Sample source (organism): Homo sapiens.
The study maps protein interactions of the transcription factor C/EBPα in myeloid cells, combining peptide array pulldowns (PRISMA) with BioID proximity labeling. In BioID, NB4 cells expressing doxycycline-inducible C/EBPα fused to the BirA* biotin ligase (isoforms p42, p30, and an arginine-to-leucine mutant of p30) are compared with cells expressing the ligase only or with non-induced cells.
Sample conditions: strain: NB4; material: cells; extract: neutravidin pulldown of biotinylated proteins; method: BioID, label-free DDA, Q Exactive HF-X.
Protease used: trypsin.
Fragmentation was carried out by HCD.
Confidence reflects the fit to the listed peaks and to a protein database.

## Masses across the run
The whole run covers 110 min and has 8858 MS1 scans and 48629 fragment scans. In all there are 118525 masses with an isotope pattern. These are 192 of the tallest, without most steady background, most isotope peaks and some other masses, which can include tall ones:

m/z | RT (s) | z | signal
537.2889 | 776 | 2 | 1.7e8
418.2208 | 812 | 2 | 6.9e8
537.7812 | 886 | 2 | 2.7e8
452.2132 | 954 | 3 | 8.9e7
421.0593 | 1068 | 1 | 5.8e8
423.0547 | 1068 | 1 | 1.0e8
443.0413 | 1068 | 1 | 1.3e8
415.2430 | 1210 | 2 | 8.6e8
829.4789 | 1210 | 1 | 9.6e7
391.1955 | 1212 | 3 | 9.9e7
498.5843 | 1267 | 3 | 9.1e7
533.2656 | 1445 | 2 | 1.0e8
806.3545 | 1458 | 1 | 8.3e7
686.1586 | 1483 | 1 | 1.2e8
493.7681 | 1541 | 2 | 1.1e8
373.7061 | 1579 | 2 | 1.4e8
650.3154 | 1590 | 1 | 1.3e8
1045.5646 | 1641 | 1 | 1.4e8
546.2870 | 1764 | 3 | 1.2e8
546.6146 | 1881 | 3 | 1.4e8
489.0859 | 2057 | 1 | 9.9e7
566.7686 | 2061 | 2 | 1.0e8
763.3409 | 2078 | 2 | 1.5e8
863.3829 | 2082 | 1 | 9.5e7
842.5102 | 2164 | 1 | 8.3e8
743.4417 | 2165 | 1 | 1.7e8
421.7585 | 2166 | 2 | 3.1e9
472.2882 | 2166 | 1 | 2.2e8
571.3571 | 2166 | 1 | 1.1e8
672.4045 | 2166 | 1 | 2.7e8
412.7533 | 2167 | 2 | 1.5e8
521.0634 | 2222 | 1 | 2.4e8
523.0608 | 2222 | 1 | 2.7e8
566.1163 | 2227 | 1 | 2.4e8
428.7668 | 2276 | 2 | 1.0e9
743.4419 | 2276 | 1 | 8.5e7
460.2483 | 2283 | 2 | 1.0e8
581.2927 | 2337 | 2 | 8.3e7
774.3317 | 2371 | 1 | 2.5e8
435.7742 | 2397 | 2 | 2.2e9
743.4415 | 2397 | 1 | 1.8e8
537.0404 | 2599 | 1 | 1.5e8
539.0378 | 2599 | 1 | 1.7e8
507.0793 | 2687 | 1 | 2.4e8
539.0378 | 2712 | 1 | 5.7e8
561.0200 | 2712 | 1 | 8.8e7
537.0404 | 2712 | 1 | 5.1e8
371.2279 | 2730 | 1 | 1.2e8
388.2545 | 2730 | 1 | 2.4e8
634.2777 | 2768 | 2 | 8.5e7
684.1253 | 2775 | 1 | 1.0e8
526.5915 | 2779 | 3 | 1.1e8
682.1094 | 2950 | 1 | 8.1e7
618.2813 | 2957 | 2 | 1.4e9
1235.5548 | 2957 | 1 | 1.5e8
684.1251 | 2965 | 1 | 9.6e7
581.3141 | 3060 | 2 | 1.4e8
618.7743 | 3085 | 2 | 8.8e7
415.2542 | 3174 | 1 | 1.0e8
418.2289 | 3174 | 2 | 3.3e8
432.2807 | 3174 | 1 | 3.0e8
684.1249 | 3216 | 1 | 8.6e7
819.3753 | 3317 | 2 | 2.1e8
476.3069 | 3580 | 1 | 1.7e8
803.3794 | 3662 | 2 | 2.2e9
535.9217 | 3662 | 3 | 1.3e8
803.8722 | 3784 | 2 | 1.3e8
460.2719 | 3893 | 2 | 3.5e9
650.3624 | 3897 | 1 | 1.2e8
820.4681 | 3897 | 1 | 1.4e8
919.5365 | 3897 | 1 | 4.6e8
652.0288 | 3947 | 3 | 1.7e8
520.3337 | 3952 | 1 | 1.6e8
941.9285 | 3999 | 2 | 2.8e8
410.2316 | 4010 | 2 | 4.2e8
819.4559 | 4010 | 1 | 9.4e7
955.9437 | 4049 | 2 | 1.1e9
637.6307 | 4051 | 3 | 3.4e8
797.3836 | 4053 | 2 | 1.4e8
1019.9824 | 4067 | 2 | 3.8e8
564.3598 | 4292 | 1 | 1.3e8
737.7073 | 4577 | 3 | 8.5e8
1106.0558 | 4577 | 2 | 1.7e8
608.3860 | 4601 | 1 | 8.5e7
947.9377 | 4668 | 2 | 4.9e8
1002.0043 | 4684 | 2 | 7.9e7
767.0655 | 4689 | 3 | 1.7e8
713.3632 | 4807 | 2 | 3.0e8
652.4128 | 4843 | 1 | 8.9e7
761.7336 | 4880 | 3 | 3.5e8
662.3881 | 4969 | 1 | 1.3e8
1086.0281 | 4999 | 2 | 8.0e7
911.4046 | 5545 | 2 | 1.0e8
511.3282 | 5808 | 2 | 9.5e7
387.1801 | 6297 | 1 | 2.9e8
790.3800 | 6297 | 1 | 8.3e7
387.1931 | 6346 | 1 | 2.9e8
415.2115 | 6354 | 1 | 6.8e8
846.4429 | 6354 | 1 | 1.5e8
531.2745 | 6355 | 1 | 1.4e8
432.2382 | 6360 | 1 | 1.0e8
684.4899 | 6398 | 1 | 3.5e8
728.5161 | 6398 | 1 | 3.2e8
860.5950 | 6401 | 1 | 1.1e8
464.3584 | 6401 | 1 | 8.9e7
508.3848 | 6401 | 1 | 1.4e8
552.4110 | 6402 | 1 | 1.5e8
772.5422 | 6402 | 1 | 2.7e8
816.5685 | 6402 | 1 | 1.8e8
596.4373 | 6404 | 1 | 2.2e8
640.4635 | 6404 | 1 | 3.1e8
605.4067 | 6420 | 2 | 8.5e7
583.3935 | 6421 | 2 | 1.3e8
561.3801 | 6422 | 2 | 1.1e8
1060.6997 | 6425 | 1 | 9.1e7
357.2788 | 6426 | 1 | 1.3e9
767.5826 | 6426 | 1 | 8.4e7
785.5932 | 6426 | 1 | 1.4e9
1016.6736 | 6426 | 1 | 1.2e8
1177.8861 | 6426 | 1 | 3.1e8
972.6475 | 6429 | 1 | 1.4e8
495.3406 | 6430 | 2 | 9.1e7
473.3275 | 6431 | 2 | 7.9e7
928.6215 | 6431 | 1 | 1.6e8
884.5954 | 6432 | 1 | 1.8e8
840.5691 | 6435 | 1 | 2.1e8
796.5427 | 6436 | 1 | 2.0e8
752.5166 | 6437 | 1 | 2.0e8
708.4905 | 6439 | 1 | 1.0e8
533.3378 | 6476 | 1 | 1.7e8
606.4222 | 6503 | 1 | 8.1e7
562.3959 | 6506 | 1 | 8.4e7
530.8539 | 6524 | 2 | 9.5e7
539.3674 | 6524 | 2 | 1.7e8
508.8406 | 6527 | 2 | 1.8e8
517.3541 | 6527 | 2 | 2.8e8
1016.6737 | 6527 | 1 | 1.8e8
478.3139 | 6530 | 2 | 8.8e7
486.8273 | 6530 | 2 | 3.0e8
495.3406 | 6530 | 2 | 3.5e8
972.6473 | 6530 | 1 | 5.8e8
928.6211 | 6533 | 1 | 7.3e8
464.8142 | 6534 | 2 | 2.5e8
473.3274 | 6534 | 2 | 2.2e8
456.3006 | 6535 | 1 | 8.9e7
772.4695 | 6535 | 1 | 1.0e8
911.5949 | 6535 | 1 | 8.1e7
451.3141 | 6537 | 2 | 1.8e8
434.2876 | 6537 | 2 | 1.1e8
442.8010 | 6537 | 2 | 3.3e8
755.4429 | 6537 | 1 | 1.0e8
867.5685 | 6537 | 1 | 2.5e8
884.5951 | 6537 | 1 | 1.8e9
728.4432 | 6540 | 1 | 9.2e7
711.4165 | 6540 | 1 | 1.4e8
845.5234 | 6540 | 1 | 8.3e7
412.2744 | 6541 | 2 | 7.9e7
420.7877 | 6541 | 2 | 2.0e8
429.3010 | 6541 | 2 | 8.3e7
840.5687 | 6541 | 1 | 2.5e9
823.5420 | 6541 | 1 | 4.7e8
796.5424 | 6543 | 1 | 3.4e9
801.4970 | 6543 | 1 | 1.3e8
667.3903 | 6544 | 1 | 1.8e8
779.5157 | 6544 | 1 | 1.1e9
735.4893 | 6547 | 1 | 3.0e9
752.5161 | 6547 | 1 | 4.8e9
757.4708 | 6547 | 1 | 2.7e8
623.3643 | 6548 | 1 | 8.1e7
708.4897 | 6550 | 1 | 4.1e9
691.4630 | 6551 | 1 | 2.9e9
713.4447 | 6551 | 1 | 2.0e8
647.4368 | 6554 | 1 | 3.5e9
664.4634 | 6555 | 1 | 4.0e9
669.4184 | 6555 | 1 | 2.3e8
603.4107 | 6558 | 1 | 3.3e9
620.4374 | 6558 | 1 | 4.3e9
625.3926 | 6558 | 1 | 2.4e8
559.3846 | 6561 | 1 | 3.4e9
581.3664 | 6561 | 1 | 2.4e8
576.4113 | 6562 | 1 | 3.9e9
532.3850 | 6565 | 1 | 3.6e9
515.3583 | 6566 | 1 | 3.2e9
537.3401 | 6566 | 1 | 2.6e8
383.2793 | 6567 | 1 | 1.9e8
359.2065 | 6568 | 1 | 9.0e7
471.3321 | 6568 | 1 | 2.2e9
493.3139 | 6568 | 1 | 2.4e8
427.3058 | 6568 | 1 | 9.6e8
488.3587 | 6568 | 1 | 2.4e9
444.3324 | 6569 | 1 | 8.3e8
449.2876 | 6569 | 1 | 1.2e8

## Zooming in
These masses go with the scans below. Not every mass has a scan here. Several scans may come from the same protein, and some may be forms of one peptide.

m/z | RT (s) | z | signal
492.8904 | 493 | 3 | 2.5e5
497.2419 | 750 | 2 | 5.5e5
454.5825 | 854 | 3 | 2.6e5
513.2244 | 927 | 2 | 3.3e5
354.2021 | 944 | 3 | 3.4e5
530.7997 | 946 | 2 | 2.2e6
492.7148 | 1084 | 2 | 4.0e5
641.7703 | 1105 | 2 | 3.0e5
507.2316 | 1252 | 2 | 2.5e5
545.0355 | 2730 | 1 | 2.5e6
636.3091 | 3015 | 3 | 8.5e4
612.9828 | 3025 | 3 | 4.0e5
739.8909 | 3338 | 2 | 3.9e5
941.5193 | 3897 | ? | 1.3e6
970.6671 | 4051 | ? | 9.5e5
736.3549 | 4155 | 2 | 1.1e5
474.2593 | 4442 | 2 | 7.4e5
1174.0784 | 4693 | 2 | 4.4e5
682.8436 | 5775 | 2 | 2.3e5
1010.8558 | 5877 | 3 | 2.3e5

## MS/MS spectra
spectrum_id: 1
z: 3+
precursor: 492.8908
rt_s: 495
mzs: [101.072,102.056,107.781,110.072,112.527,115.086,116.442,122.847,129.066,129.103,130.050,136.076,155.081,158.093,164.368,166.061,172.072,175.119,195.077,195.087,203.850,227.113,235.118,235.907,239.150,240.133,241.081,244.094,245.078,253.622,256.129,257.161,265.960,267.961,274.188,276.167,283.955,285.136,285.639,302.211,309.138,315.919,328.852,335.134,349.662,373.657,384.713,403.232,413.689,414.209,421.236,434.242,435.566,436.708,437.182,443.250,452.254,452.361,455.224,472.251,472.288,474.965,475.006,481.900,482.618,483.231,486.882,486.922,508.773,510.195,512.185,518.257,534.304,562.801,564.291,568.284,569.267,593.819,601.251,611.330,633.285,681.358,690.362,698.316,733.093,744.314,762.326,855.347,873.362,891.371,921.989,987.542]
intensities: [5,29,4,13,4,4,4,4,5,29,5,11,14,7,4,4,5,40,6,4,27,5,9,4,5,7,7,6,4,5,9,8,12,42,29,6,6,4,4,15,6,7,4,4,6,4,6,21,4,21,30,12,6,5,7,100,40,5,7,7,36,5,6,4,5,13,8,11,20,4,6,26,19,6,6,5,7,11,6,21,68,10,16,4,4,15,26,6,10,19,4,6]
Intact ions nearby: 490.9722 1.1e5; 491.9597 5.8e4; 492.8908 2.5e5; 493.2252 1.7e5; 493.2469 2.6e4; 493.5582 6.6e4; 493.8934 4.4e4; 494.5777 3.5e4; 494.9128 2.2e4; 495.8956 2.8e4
What each peak is: 175.119 is y1 +R, 274.188 is y2 +V, 403.232 is y3 +E, 518.257 is y4 +D, 633.285 is y5 +D, 762.326 is y6 +E, 891.371 is y7 +E, 257.161 is b2 +QK, 472.251 is b4 +NT, 158.093 is y1-NH3, 744.314 is y6-H2O, 873.362 is y7-H2O, 437.182 is y7-H2O 2+, 239.150 is b2-H2O, 240.133 is b2-NH3, 455.224 is b4-NH3, 568.284 is b5-H2O, 569.267 is b5-NH3, 285.136 is b5-NH3 2+, 698.316 is b6-NH3, 349.662 is b6-NH3 2+, 413.689 is b7-H2O 2+, 101.072 is a1, 486.882 is precursor-H2O 3+, 102.056 is immonium E
Proposed peptides:
* QKNTNEEDDEVR: very high

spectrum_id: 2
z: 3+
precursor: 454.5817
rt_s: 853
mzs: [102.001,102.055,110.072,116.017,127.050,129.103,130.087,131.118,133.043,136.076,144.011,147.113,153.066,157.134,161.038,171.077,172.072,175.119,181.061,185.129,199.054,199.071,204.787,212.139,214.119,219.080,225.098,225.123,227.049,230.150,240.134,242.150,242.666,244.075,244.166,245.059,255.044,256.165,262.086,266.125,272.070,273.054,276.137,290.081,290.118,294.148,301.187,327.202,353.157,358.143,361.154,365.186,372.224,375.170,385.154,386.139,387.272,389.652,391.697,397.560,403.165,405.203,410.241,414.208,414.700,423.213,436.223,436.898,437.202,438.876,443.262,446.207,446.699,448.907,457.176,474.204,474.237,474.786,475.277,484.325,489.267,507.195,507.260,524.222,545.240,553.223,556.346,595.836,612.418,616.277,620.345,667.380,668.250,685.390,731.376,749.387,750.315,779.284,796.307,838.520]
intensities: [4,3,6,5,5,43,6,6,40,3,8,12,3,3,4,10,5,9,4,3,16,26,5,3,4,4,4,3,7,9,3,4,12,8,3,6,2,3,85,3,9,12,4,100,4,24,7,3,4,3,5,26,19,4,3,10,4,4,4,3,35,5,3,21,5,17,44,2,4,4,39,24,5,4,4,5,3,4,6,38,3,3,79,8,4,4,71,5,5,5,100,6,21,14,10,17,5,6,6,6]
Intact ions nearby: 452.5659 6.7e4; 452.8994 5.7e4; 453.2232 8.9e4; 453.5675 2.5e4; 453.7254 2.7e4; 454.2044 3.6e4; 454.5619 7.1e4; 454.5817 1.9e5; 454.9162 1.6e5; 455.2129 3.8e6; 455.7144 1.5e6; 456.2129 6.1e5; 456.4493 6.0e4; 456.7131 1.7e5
What each peak is: 175.119 is y1 +R, 387.272 is y3 +LV, 484.325 is y4 +P, 242.666 is y4 2+, 612.418 is y5 +K, 838.520 is y7 +PE, 595.836 is y10 2+ +SHQ, 397.560 is y10 3+, 172.072 is b2 +GN, 524.222 is b5 +SHQ, 750.315 is b7 +PE, 474.786 is y8-H2O 2+, 475.277 is y8-NH3 2+, 507.195 is b5-NH3, 448.907 is precursor-NH3 3+, 102.055 is immonium E, 110.072 is immonium H
Proposed peptides:
* GNSHQPEKPLVR: moderate

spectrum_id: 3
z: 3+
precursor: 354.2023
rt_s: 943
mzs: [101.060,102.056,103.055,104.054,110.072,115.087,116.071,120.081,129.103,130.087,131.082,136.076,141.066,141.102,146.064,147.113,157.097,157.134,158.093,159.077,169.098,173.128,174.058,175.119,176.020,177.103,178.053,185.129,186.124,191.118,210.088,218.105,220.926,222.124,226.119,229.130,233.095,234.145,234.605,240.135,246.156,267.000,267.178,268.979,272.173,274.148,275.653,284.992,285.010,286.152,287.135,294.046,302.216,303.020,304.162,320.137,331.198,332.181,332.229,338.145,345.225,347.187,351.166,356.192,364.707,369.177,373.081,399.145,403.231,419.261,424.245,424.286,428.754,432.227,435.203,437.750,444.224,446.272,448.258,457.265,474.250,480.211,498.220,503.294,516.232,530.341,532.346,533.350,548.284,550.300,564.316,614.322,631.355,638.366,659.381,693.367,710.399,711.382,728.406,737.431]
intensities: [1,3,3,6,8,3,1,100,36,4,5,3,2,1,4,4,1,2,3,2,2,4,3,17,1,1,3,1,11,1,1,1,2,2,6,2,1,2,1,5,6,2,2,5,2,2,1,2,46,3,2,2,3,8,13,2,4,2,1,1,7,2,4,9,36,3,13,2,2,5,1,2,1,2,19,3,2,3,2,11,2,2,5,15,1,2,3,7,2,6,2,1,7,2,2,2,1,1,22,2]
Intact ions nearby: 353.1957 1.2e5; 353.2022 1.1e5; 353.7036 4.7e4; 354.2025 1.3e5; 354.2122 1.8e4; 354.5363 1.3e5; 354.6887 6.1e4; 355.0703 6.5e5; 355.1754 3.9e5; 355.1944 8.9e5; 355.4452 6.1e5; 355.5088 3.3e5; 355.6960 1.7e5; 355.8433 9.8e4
What each peak is: 175.119 is y1 +R, 246.156 is y2 +A, 345.225 is y3 +V, 446.272 is y4 +T, 503.294 is y5 +G, 631.355 is y6 +Q, 728.406 is y7 +P, 364.707 is y7 2+, 428.754 is y8 2+ +K, 457.265 is y9 2+ +G, 158.093 is y1-NH3, 229.130 is y2-NH3, 614.322 is y6-NH3, 710.399 is y7-H2O, 711.382 is y7-NH3, 356.192 is y7-NH3 2+, 448.258 is y9-H2O 2+, 177.103 is a2, 131.082 is int(GT-CO), 141.066 is int(GT-H2O), 159.077 is int(GT), 186.124 is int(GK), 226.119 is int(PQ), 287.135 is int(QGT), 120.081 is immonium F
Proposed peptides:
* FGKPQGTVAR: very high

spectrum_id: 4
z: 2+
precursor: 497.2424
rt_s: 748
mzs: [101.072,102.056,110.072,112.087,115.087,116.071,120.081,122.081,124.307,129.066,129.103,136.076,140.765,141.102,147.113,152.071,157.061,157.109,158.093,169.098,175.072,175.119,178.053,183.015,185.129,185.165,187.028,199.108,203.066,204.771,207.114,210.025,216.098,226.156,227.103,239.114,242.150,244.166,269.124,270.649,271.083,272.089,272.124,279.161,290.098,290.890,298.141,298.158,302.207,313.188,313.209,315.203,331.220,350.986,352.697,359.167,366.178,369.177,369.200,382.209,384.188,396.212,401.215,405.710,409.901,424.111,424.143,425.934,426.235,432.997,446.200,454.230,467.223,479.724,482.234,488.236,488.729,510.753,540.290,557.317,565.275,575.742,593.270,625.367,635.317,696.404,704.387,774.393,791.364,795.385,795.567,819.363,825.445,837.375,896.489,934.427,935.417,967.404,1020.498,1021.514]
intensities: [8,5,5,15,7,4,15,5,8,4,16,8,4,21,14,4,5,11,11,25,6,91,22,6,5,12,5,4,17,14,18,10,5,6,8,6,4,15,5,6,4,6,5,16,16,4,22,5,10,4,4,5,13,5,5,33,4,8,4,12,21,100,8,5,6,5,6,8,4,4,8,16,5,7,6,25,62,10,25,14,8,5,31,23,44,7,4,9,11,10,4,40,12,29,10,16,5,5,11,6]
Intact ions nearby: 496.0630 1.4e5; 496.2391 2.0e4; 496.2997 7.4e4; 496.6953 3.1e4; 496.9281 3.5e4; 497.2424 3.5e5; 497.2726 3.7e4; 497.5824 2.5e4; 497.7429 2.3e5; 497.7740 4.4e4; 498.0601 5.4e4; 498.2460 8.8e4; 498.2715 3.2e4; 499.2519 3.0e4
What each peak is: 175.119 is y1 +R, 331.220 is y2 +R, 557.317 is y4 +PE, 279.161 is y4 2+, 704.387 is y5 +F, 352.697 is y5 2+, 396.212 is y6 2+ +S, 203.066 is b2 +SD, 290.098 is b3 +S, 819.363 is b7, 157.109 is y1-H2O, 158.093 is y1-NH3, 313.209 is y2-H2O, 540.290 is y4-NH3, 270.649 is y4-NH3 2+, 774.393 is y6-NH3, 272.089 is b3-H2O, 175.072 is a2, 791.364 is a7, 488.236 is precursor-H2O 2+, 488.729 is precursor-NH3 2+, 102.056 is immonium E, 112.087 is immonium R-NH3, 120.081 is immonium F
Proposed peptides:
* SDSFPERR: low

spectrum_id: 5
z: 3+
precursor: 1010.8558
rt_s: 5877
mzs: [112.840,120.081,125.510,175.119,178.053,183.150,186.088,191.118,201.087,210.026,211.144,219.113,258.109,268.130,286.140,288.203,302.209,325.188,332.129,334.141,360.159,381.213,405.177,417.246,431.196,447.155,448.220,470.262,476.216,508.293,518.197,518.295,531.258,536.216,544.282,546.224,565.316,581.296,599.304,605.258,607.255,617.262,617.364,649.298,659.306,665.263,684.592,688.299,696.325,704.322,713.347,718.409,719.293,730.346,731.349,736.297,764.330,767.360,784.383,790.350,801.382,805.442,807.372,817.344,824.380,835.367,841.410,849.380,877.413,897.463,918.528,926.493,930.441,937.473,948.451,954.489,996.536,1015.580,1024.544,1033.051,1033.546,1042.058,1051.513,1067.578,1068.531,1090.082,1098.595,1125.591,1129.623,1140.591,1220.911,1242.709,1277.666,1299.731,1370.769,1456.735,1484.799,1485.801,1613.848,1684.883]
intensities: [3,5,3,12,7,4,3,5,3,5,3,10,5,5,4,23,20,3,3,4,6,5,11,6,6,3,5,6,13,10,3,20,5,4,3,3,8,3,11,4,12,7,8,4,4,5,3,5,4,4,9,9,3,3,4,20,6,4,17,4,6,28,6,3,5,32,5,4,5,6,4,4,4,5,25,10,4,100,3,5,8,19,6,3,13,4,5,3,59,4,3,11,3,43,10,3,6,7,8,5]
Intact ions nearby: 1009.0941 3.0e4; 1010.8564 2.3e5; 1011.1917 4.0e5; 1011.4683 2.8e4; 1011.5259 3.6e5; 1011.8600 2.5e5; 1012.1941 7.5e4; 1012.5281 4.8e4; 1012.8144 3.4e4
What each peak is: 175.119 is y1 +R, 288.203 is y2 +L, 417.246 is y3 +E, 518.295 is y4 +T, 617.364 is y5 +V, 718.409 is y6 +T, 805.442 is y7 +S, 918.528 is y8 +I, 1015.580 is y9 +P, 508.293 is y9 2+, 1129.623 is y10 +N, 565.316 is y10 2+, 1242.709 is y11 +L, 1299.731 is y12 +G, 1370.769 is y13 +A, 1484.799 is y14 +N, 1613.848 is y15 +E, 1684.883 is y16 +A, 1042.058 is y20 2+, 1098.595 is y21 2+ +I, 219.113 is b2 +AF, 405.177 is b4 +AD, 476.216 is b5 +A, 607.255 is b6 +M, 736.297 is b7 +E, 835.367 is b8 +V, 948.451 is b9 +I, 1033.051 is y20-H2O 2+, 1033.546 is y20-NH3 2+, 1090.082 is y21-NH3 2+, 930.441 is b9-H2O, 191.118 is a2, 448.220 is a5, 807.372 is a8, 183.150 is int(IP-CO), 186.088 is int(NA), 201.087 is int(AE), 211.144 is int(IP), 258.109 is int(ADA), 268.130 is int(PST-H2O), 286.140 is int(PST), 325.188 is int(LNP), 332.129 is int(AME), 334.141 is int(FAD), 360.159 is int(MEV), 431.196 is int(AMEV), 447.155 is int(DAME), 470.262 is int(PSTLA), 599.304 is int(PSTLAE), 120.081 is immonium F, 1485.801 is y14 13C
Proposed peptides:
* AFADAMEVIPSTLAENAGLNPISTVTELR: very high

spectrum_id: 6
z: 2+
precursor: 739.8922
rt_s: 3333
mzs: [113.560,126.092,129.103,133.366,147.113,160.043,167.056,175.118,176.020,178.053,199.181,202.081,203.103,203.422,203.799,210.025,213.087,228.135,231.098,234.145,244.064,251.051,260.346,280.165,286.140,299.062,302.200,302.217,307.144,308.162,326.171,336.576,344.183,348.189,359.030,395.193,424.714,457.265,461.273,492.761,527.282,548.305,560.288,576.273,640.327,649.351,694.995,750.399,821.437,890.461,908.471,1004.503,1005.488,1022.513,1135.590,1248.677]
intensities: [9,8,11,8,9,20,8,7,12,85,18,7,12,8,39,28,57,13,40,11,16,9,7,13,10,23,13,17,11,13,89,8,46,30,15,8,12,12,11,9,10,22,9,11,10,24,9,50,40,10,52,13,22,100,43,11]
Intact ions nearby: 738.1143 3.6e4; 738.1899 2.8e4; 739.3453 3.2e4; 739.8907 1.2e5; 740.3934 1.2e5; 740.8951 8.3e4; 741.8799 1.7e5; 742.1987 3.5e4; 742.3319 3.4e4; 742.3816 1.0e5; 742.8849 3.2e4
What each peak is: 147.113 is y1 +K, 234.145 is y2 +S, 348.189 is y3 +N, 461.273 is y4 +L, 548.305 is y5 +S, 649.351 is y6 +T, 750.399 is y7 +T, 821.437 is y8 +A, 908.471 is y9 +S, 1022.513 is y10 +N, 1135.590 is y11 +L, 1248.677 is y12 +L, 231.098 is b2 +ET, 344.183 is b3 +L, 457.265 is b4 +L, 129.103 is y1-H2O, 890.461 is y9-H2O, 1004.503 is y10-H2O, 1005.488 is y10-NH3, 213.087 is b2-H2O, 326.171 is b3-H2O, 640.327 is b6-H2O, 203.103 is a2, 202.081 is int(NS), 228.135 is int(LN)
Proposed peptides:
* ETLLNSATTSLNSK: very high

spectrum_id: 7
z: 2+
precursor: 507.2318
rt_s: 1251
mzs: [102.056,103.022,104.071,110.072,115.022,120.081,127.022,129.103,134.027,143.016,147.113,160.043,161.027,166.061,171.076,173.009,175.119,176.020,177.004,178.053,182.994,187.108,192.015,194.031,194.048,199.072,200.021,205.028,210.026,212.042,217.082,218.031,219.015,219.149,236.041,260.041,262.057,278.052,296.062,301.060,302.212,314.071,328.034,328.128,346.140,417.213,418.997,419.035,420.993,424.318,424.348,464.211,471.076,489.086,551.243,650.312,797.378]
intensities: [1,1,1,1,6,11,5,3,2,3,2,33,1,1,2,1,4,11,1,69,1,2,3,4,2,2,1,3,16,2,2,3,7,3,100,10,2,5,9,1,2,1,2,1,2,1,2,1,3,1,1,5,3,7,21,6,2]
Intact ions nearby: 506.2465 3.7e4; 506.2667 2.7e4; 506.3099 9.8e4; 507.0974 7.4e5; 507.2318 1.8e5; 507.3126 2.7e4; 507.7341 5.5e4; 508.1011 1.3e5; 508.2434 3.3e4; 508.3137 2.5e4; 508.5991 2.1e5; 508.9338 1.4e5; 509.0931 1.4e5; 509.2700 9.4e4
What each peak is: 175.119 is y1 +R, 464.211 is y4 +SSD, 551.243 is y5 +S, 650.312 is y6 +V, 797.378 is y7 +F, 217.082 is b2 +ES, 199.072 is b2-H2O, 346.140 is b3-H2O, 102.056 is a1, 120.081 is immonium F
Proposed peptides:
* ESFVSSSDR: high

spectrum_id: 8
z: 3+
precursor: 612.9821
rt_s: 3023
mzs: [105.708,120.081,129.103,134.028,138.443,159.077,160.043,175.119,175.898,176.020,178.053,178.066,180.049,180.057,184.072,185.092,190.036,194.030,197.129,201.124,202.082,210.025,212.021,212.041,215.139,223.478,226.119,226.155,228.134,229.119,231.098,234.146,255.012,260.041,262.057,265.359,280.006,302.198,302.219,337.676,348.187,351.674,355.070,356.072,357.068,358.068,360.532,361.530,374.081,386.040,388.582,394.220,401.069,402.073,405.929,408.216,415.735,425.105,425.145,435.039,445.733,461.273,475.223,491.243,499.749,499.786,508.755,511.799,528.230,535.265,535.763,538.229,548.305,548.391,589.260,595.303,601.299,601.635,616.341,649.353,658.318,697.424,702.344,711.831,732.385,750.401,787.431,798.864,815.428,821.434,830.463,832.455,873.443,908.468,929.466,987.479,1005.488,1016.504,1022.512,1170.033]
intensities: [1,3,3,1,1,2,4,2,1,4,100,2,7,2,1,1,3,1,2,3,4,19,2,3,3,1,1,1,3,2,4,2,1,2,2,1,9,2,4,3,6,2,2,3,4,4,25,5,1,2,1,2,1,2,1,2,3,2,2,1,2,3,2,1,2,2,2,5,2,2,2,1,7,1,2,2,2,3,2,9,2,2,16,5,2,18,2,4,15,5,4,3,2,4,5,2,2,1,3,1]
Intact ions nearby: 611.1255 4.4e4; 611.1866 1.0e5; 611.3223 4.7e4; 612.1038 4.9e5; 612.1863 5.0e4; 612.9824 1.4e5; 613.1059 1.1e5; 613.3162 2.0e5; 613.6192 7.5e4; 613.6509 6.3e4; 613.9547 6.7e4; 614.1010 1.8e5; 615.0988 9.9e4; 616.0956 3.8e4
Relative to scan 6, this peptide measures about 358.15 Da heavier. The peaks in common include scan 6's y3, y4, y5, y6, y7, y8, y9 and y10. Moved by the same mass: that scan's b2 to 589.260 (b5 here), b3 to 702.344 (b6 here), b4 to 815.428 (b7 here).
What each peak is: 234.146 is y2 +SK, 348.187 is y3 +N, 461.273 is y4 +L, 548.305 is y5 +S, 649.353 is y6 +T, 750.401 is y7 +T, 821.434 is y8 +A, 908.468 is y9 +S, 1022.512 is y10 +N, 589.260 is b5, 702.344 is b6 +L, 351.674 is b6 2+, 815.428 is b7 +L, 408.216 is b7 2+, 929.466 is b8 +N, 1016.504 is b9 +S, 508.755 is b9 2+, 129.103 is y1-H2O, 732.385 is y7-H2O, 445.733 is y9-H2O 2+, 1005.488 is y10-NH3, 499.749 is b9-H2O 2+, 535.265 is b10-H2O 2+, 535.763 is b10-NH3 2+, 787.431 is a7
Proposed peptides:
* SDRETLLNSATTSLNSK: very high

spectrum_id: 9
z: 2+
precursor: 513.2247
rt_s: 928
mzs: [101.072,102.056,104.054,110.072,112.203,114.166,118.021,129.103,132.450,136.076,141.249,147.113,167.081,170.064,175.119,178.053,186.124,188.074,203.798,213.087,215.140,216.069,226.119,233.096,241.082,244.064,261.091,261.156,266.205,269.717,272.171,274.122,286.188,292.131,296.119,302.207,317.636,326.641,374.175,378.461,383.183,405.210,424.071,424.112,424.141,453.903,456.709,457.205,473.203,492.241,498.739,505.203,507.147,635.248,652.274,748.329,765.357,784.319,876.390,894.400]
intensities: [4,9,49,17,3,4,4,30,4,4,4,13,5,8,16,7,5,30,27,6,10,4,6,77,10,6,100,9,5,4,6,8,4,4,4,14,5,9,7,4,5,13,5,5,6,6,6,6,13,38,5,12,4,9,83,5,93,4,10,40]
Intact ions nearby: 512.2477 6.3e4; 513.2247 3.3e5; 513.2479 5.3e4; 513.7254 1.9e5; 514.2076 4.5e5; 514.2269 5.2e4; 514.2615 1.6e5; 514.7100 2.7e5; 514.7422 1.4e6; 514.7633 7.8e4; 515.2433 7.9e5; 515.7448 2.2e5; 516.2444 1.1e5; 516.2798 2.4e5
What each peak is: 147.113 is y1 +K, 261.156 is y2 +N, 405.210 is y4 +GS, 492.241 is y5 +S, 652.274 is y6 +C(+57.02), 326.641 is y6 2+, 765.357 is y7 +I, 383.183 is y7 2+, 894.400 is y8 +E, 261.091 is b2 +ME, 374.175 is b3 +I, 129.103 is y1-H2O, 635.248 is y6-NH3, 317.636 is y6-H2O 2+, 748.329 is y7-NH3, 876.390 is y8-H2O, 233.096 is a2, 274.122 is int(IC(+57.02)), 102.056 is immonium E, 104.054 is immonium M
Proposed peptides:
* MEIC(+57.02)SGSNK: very high

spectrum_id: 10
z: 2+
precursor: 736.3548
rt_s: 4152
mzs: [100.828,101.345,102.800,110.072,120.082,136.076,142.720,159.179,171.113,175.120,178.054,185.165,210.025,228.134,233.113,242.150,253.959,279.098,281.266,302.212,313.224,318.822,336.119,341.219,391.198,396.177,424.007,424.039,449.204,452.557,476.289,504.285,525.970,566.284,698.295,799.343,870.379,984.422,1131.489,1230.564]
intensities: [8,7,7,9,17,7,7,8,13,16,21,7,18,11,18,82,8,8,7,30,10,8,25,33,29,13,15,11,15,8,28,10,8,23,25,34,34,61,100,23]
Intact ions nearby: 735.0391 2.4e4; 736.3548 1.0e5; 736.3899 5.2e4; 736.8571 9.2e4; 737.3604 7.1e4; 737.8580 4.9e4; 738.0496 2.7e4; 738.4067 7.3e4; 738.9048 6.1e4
What each peak is: 175.120 is y1 +R, 698.295 is y5, 799.343 is y6 +T, 870.379 is y7 +A, 984.422 is y8 +N, 1131.489 is y9 +F, 1230.564 is y10 +V, 242.150 is b3 +GAI, 341.219 is b4 +V, 313.224 is a4, 120.082 is immonium F
Proposed peptides:
* GAIVFNATSEFC(+57.02)R: very high

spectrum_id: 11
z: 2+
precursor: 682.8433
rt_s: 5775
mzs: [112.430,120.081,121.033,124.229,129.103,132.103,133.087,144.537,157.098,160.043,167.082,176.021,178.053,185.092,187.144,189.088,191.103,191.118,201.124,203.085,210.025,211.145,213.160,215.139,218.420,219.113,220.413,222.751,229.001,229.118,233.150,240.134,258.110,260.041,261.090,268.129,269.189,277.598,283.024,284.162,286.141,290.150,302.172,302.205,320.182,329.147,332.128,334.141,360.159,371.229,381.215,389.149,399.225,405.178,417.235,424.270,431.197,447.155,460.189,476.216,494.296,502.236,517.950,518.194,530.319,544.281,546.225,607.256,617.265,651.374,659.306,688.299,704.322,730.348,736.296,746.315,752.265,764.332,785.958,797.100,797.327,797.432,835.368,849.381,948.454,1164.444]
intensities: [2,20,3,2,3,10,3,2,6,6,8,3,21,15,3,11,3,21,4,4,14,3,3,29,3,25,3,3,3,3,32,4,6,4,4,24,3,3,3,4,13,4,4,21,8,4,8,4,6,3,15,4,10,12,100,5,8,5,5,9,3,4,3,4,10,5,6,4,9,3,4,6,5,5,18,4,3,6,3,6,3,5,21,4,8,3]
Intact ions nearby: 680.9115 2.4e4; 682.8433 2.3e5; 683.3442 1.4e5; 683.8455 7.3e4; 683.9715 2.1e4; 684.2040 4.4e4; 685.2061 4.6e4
Relative to scan 5, this peptide measures about 1665.87 Da lighter. The peaks in common include scan 5's b2, b4, b5, b6, b7, b8 and b9.
What each peak is: 132.103 is y1 +L, 233.150 is y2 +T, 320.182 is y3 +S, 417.235 is y4 +P, 530.319 is y5 +I, 219.113 is b2 +AF, 290.150 is b3 +A, 405.178 is b4 +D, 476.216 is b5 +A, 607.256 is b6 +M, 736.296 is b7 +E, 835.368 is b8 +V, 948.454 is b9 +I, 215.139 is y2-H2O, 302.172 is y3-H2O, 399.225 is y4-H2O, 191.118 is a2, 157.098 is int(PS-CO), 167.082 is int(PS-H2O), 185.092 is int(PS), 189.088 is int(ST), 201.124 is int(EV-CO), 203.085 is int(AM), 211.145 is int(IP), 213.160 is int(VI), 229.118 is int(EV), 258.110 is int(ADA), 261.090 is int(ME), 268.129 is int(PST-H2O), 286.141 is int(PST), 332.128 is int(AME), 334.141 is int(FAD), 360.159 is int(MEV), 389.149 is int(ADAM), 431.197 is int(AMEV), 447.155 is int(DAME), 120.081 is immonium F
Proposed peptides:
* AFADAMEVIPSTL: very high

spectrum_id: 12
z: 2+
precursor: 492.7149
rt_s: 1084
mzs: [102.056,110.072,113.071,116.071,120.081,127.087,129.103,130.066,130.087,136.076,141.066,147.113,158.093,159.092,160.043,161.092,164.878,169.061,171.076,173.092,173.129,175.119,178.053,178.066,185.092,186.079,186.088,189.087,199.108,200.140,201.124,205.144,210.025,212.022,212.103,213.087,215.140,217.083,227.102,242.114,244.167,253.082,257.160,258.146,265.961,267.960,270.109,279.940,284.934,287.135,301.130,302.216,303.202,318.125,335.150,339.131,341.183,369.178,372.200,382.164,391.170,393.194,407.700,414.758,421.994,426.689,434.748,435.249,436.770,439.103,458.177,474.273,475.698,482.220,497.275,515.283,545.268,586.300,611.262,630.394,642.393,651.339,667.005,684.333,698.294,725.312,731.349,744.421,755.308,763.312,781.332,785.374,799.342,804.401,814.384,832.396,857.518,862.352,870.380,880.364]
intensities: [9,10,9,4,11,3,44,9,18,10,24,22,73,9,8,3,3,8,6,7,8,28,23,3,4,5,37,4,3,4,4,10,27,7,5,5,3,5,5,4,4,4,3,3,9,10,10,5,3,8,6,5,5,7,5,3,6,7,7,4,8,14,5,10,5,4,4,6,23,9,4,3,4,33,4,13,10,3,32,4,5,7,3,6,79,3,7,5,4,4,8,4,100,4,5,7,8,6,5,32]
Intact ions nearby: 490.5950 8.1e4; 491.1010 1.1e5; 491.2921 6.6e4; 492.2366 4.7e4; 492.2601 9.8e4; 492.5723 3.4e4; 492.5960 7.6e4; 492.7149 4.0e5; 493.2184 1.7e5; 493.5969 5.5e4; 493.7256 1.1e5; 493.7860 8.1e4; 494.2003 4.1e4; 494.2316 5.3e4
Compared with scan 10, this peptide measures about 487.28 Da lighter. Shared peaks include that scan's y1, y5, y6 and y7.
What each peak is: 175.119 is y1 +R, 335.150 is y2 +C(+57.02), 482.220 is y3 +F, 611.262 is y4 +E, 698.294 is y5 +S, 799.342 is y6 +T, 870.380 is y7 +A, 186.088 is b2 +NA, 287.135 is b3 +T, 318.125 is y2-NH3, 781.332 is y6-H2O, 391.170 is y6-H2O 2+, 426.689 is y7-H2O 2+, 169.061 is b2-NH3, 270.109 is b3-NH3, 158.093 is a2, 161.092 is int(TS-CO), 171.076 is int(TS-H2O), 173.092 is int(AT), 189.087 is int(TS), 217.083 is int(SE), 102.056 is immonium E, 120.081 is immonium F
Proposed peptides:
* NATSEFC(+57.02)R: very high

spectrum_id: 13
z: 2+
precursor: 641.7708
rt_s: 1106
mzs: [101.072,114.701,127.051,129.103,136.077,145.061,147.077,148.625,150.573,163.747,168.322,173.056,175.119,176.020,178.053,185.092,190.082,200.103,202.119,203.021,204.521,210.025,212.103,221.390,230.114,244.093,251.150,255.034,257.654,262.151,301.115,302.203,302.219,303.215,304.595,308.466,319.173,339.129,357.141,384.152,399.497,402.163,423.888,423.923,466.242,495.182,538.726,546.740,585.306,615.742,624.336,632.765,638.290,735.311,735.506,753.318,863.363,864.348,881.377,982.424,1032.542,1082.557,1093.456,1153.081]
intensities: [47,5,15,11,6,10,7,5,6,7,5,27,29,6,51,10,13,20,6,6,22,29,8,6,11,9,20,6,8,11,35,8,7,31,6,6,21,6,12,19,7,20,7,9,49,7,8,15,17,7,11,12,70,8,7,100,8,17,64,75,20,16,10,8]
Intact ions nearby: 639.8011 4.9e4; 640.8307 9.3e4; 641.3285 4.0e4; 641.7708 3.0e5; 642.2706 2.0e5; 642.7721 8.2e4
What each peak is: 175.119 is y1 +R, 262.151 is y2 +S, 319.173 is y3 +G, 466.242 is y4 +F, 638.290 is y6 +GD, 753.318 is y7 +D, 881.377 is y8 +Q, 982.424 is y9 +T, 173.056 is b2 +GD, 301.115 is b3 +Q, 402.163 is b4 +T, 735.311 is y7-H2O, 863.363 is y8-H2O, 864.348 is y8-NH3, 1093.456 is y10-NH3, 546.740 is y10-H2O 2+, 384.152 is b4-H2O, 145.061 is a2, 632.765 is precursor-H2O 2+, 202.119 is int(QT-CO), 212.103 is int(QT-H2O), 230.114 is int(QT), 244.093 is int(DQ), 101.072 is immonium Q
Proposed peptides:
* GDQTQDGDFGSR: very high

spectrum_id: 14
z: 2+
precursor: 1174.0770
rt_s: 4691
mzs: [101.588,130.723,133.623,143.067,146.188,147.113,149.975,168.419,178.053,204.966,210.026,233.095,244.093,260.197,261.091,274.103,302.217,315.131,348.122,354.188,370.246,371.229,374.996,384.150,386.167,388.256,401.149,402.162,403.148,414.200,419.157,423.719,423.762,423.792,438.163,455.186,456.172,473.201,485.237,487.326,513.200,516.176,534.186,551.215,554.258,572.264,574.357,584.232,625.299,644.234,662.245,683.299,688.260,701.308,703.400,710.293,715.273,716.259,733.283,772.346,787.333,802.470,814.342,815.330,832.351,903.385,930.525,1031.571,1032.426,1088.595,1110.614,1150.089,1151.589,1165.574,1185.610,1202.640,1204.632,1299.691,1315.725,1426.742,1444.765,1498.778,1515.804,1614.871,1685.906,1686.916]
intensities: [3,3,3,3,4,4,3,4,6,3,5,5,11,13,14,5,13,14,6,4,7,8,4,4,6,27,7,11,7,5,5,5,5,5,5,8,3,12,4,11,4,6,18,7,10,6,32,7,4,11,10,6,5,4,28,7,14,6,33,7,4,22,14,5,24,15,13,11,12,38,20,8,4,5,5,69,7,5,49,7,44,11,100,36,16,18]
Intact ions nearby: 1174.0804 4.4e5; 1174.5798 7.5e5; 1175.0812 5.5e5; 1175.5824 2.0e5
What each peak is: 147.113 is y1 +K, 260.197 is y2 +L, 388.256 is y3 +Q, 487.326 is y4 +V, 574.357 is y5 +S, 703.400 is y6 +E, 802.470 is y7 +V, 930.525 is y8 +Q, 1031.571 is y9 +T, 1088.595 is y10 +G, 1202.640 is y11 +N, 1315.725 is y12 +L, 1444.765 is y13 +E, 1515.804 is y14 +A, 1614.871 is y15 +V, 1685.906 is y16 +A, 261.091 is b2 +ME, 348.122 is b3 +S, 419.157 is b4 +A, 534.186 is b5 +D, 662.245 is b6 +Q, 733.283 is b7 +A, 832.351 is b8 +V, 903.385 is b9 +A, 1032.426 is b10 +E, 370.246 is y3-H2O, 371.229 is y3-NH3, 1185.610 is y11-NH3, 1426.742 is y13-H2O, 1498.778 is y14-NH3, 401.149 is b4-H2O, 516.176 is b5-H2O, 644.234 is b6-H2O, 715.273 is b7-H2O, 716.259 is b7-NH3, 814.342 is b8-H2O, 815.330 is b8-NH3, 233.095 is a2, 1165.574 is precursor-NH3 2+, 244.093 is int(DQ), 274.103 is int(SAD), 315.131 is int(ADQ), 386.167 is int(ADQA), 402.162 is int(SADQ), 403.148 is int(ESAD), 414.200 is int(DQAV), 1686.916 is y16 13C
Proposed peptides:
* MESADQAVAELNGTQVESVQLK: very high

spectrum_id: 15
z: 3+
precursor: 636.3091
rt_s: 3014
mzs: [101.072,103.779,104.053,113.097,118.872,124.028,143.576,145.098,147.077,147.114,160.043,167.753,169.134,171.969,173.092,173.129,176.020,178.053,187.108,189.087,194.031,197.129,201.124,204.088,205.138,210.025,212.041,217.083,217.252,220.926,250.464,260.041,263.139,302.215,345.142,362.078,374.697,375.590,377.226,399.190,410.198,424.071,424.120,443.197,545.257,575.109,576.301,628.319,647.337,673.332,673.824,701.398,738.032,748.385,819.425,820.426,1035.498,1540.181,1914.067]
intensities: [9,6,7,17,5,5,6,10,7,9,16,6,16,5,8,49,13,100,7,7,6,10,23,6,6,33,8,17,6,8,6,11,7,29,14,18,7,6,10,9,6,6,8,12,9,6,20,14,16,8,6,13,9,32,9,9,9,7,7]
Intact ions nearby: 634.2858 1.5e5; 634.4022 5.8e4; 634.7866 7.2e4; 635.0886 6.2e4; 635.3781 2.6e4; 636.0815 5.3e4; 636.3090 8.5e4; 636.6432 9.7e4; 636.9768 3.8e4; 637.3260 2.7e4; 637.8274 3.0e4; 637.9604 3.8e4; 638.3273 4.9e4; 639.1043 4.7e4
What each peak is: 147.114 is y1 +K, 576.301 is y5, 647.337 is y6 +A, 748.385 is y7 +T, 374.697 is y7 2+, 819.425 is y8 +A, 1035.498 is y10 +DT, 201.124 is b2 +SL, 545.257 is b5 +SEQ, 399.190 is b4-H2O, 173.129 is a2, 345.142 is int(SEQ), 443.197 is int(PVMD), 101.072 is immonium Q, 104.053 is immonium M, 820.426 is y8 13C
Proposed peptides:
* SLSEQPVMDTATATEQAK: high

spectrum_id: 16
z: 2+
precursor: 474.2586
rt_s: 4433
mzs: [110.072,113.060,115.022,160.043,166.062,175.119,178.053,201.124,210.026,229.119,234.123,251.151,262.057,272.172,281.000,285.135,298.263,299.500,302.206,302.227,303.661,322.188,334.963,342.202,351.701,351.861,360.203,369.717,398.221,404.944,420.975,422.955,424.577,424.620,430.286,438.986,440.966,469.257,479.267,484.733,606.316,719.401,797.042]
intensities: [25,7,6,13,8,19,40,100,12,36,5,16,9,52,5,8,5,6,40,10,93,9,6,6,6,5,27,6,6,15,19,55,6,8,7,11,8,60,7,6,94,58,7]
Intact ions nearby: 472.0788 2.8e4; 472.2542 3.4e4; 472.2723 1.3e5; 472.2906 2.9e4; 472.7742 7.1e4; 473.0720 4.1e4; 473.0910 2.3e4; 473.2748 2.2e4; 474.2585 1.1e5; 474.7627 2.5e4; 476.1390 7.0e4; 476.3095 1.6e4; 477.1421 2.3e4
What each peak is: 175.119 is y1 +R, 322.188 is y2 +F, 469.257 is y3 +F, 606.316 is y4 +H, 303.661 is y4 2+, 719.401 is y5 +I, 360.203 is y5 2+, 229.119 is b2 +DI, 342.202 is b3 +I, 479.267 is b4 +H, 201.124 is a2, 251.151 is int(IH), 285.135 is int(HF), 398.221 is int(IHF), 110.072 is immonium H
Proposed peptides:
* DIIHFFR: very high

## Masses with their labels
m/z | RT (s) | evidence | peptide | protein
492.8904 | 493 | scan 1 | QKNTNEEDDEVR | MRE11
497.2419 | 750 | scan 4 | SDSFPERR (uncertain) | -
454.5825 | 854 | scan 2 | GNSHQPEKPLVR (uncertain) | MRE11, if the peptide is right
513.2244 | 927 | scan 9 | MEIC(+57.02)SGSNK | MED1
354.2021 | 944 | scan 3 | FGKPQGTVAR | RPL10 (or a close relative)
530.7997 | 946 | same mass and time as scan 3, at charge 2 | FGKPQGTVAR | RPL10 (or a close relative)
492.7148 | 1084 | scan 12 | NATSEFC(+57.02)R | SART1
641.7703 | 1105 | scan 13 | GDQTQDGDFGSR | SART1
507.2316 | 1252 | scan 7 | ESFVSSSDR | NELFE
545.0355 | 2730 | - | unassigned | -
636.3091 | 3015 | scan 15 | SLSEQPVMDTATATEQAK | NELFE
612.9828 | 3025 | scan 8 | SDRETLLNSATTSLNSK | CCT4
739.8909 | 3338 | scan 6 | ETLLNSATTSLNSK | CCT4
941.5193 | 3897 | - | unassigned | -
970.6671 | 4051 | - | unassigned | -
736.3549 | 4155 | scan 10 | GAIVFNATSEFC(+57.02)R | SART1
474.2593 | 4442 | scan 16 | DIIHFFR | MRE11
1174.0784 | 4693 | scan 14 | MESADQAVAELNGTQVESVQLK | NELFE
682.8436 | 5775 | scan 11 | AFADAMEVIPSTL | CCT4
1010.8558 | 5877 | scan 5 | AFADAMEVIPSTLAENAGLNPISTVTELR | CCT4

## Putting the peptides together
- Scans 1 and 16: 2 peptides of Double-strand break repair protein MRE11 (MRE11, P49959). These scans cover residues 394-400 and 509-520 of its 708 residues. Scan 2 may belong here too.
- Scans 5, 6, 8 and 11: 4 peptides of T-complex protein 1 subunit delta (CCT4, P50991). These scans cover residues 158-174 and 453-481 of its 539 residues.
- Scans 7, 14 and 15: 3 peptides of Negative elongation factor E (NELFE, P18615). These scans cover residues 49-66, 134-142 and 305-326 of its 380 residues.
- Scans 10, 12 and 13: 3 peptides of U4/U6.U5 tri-snRNP-associated protein 1 (SART1, O43290). These scans cover residues 427-438 and 549-561 of its 800 residues.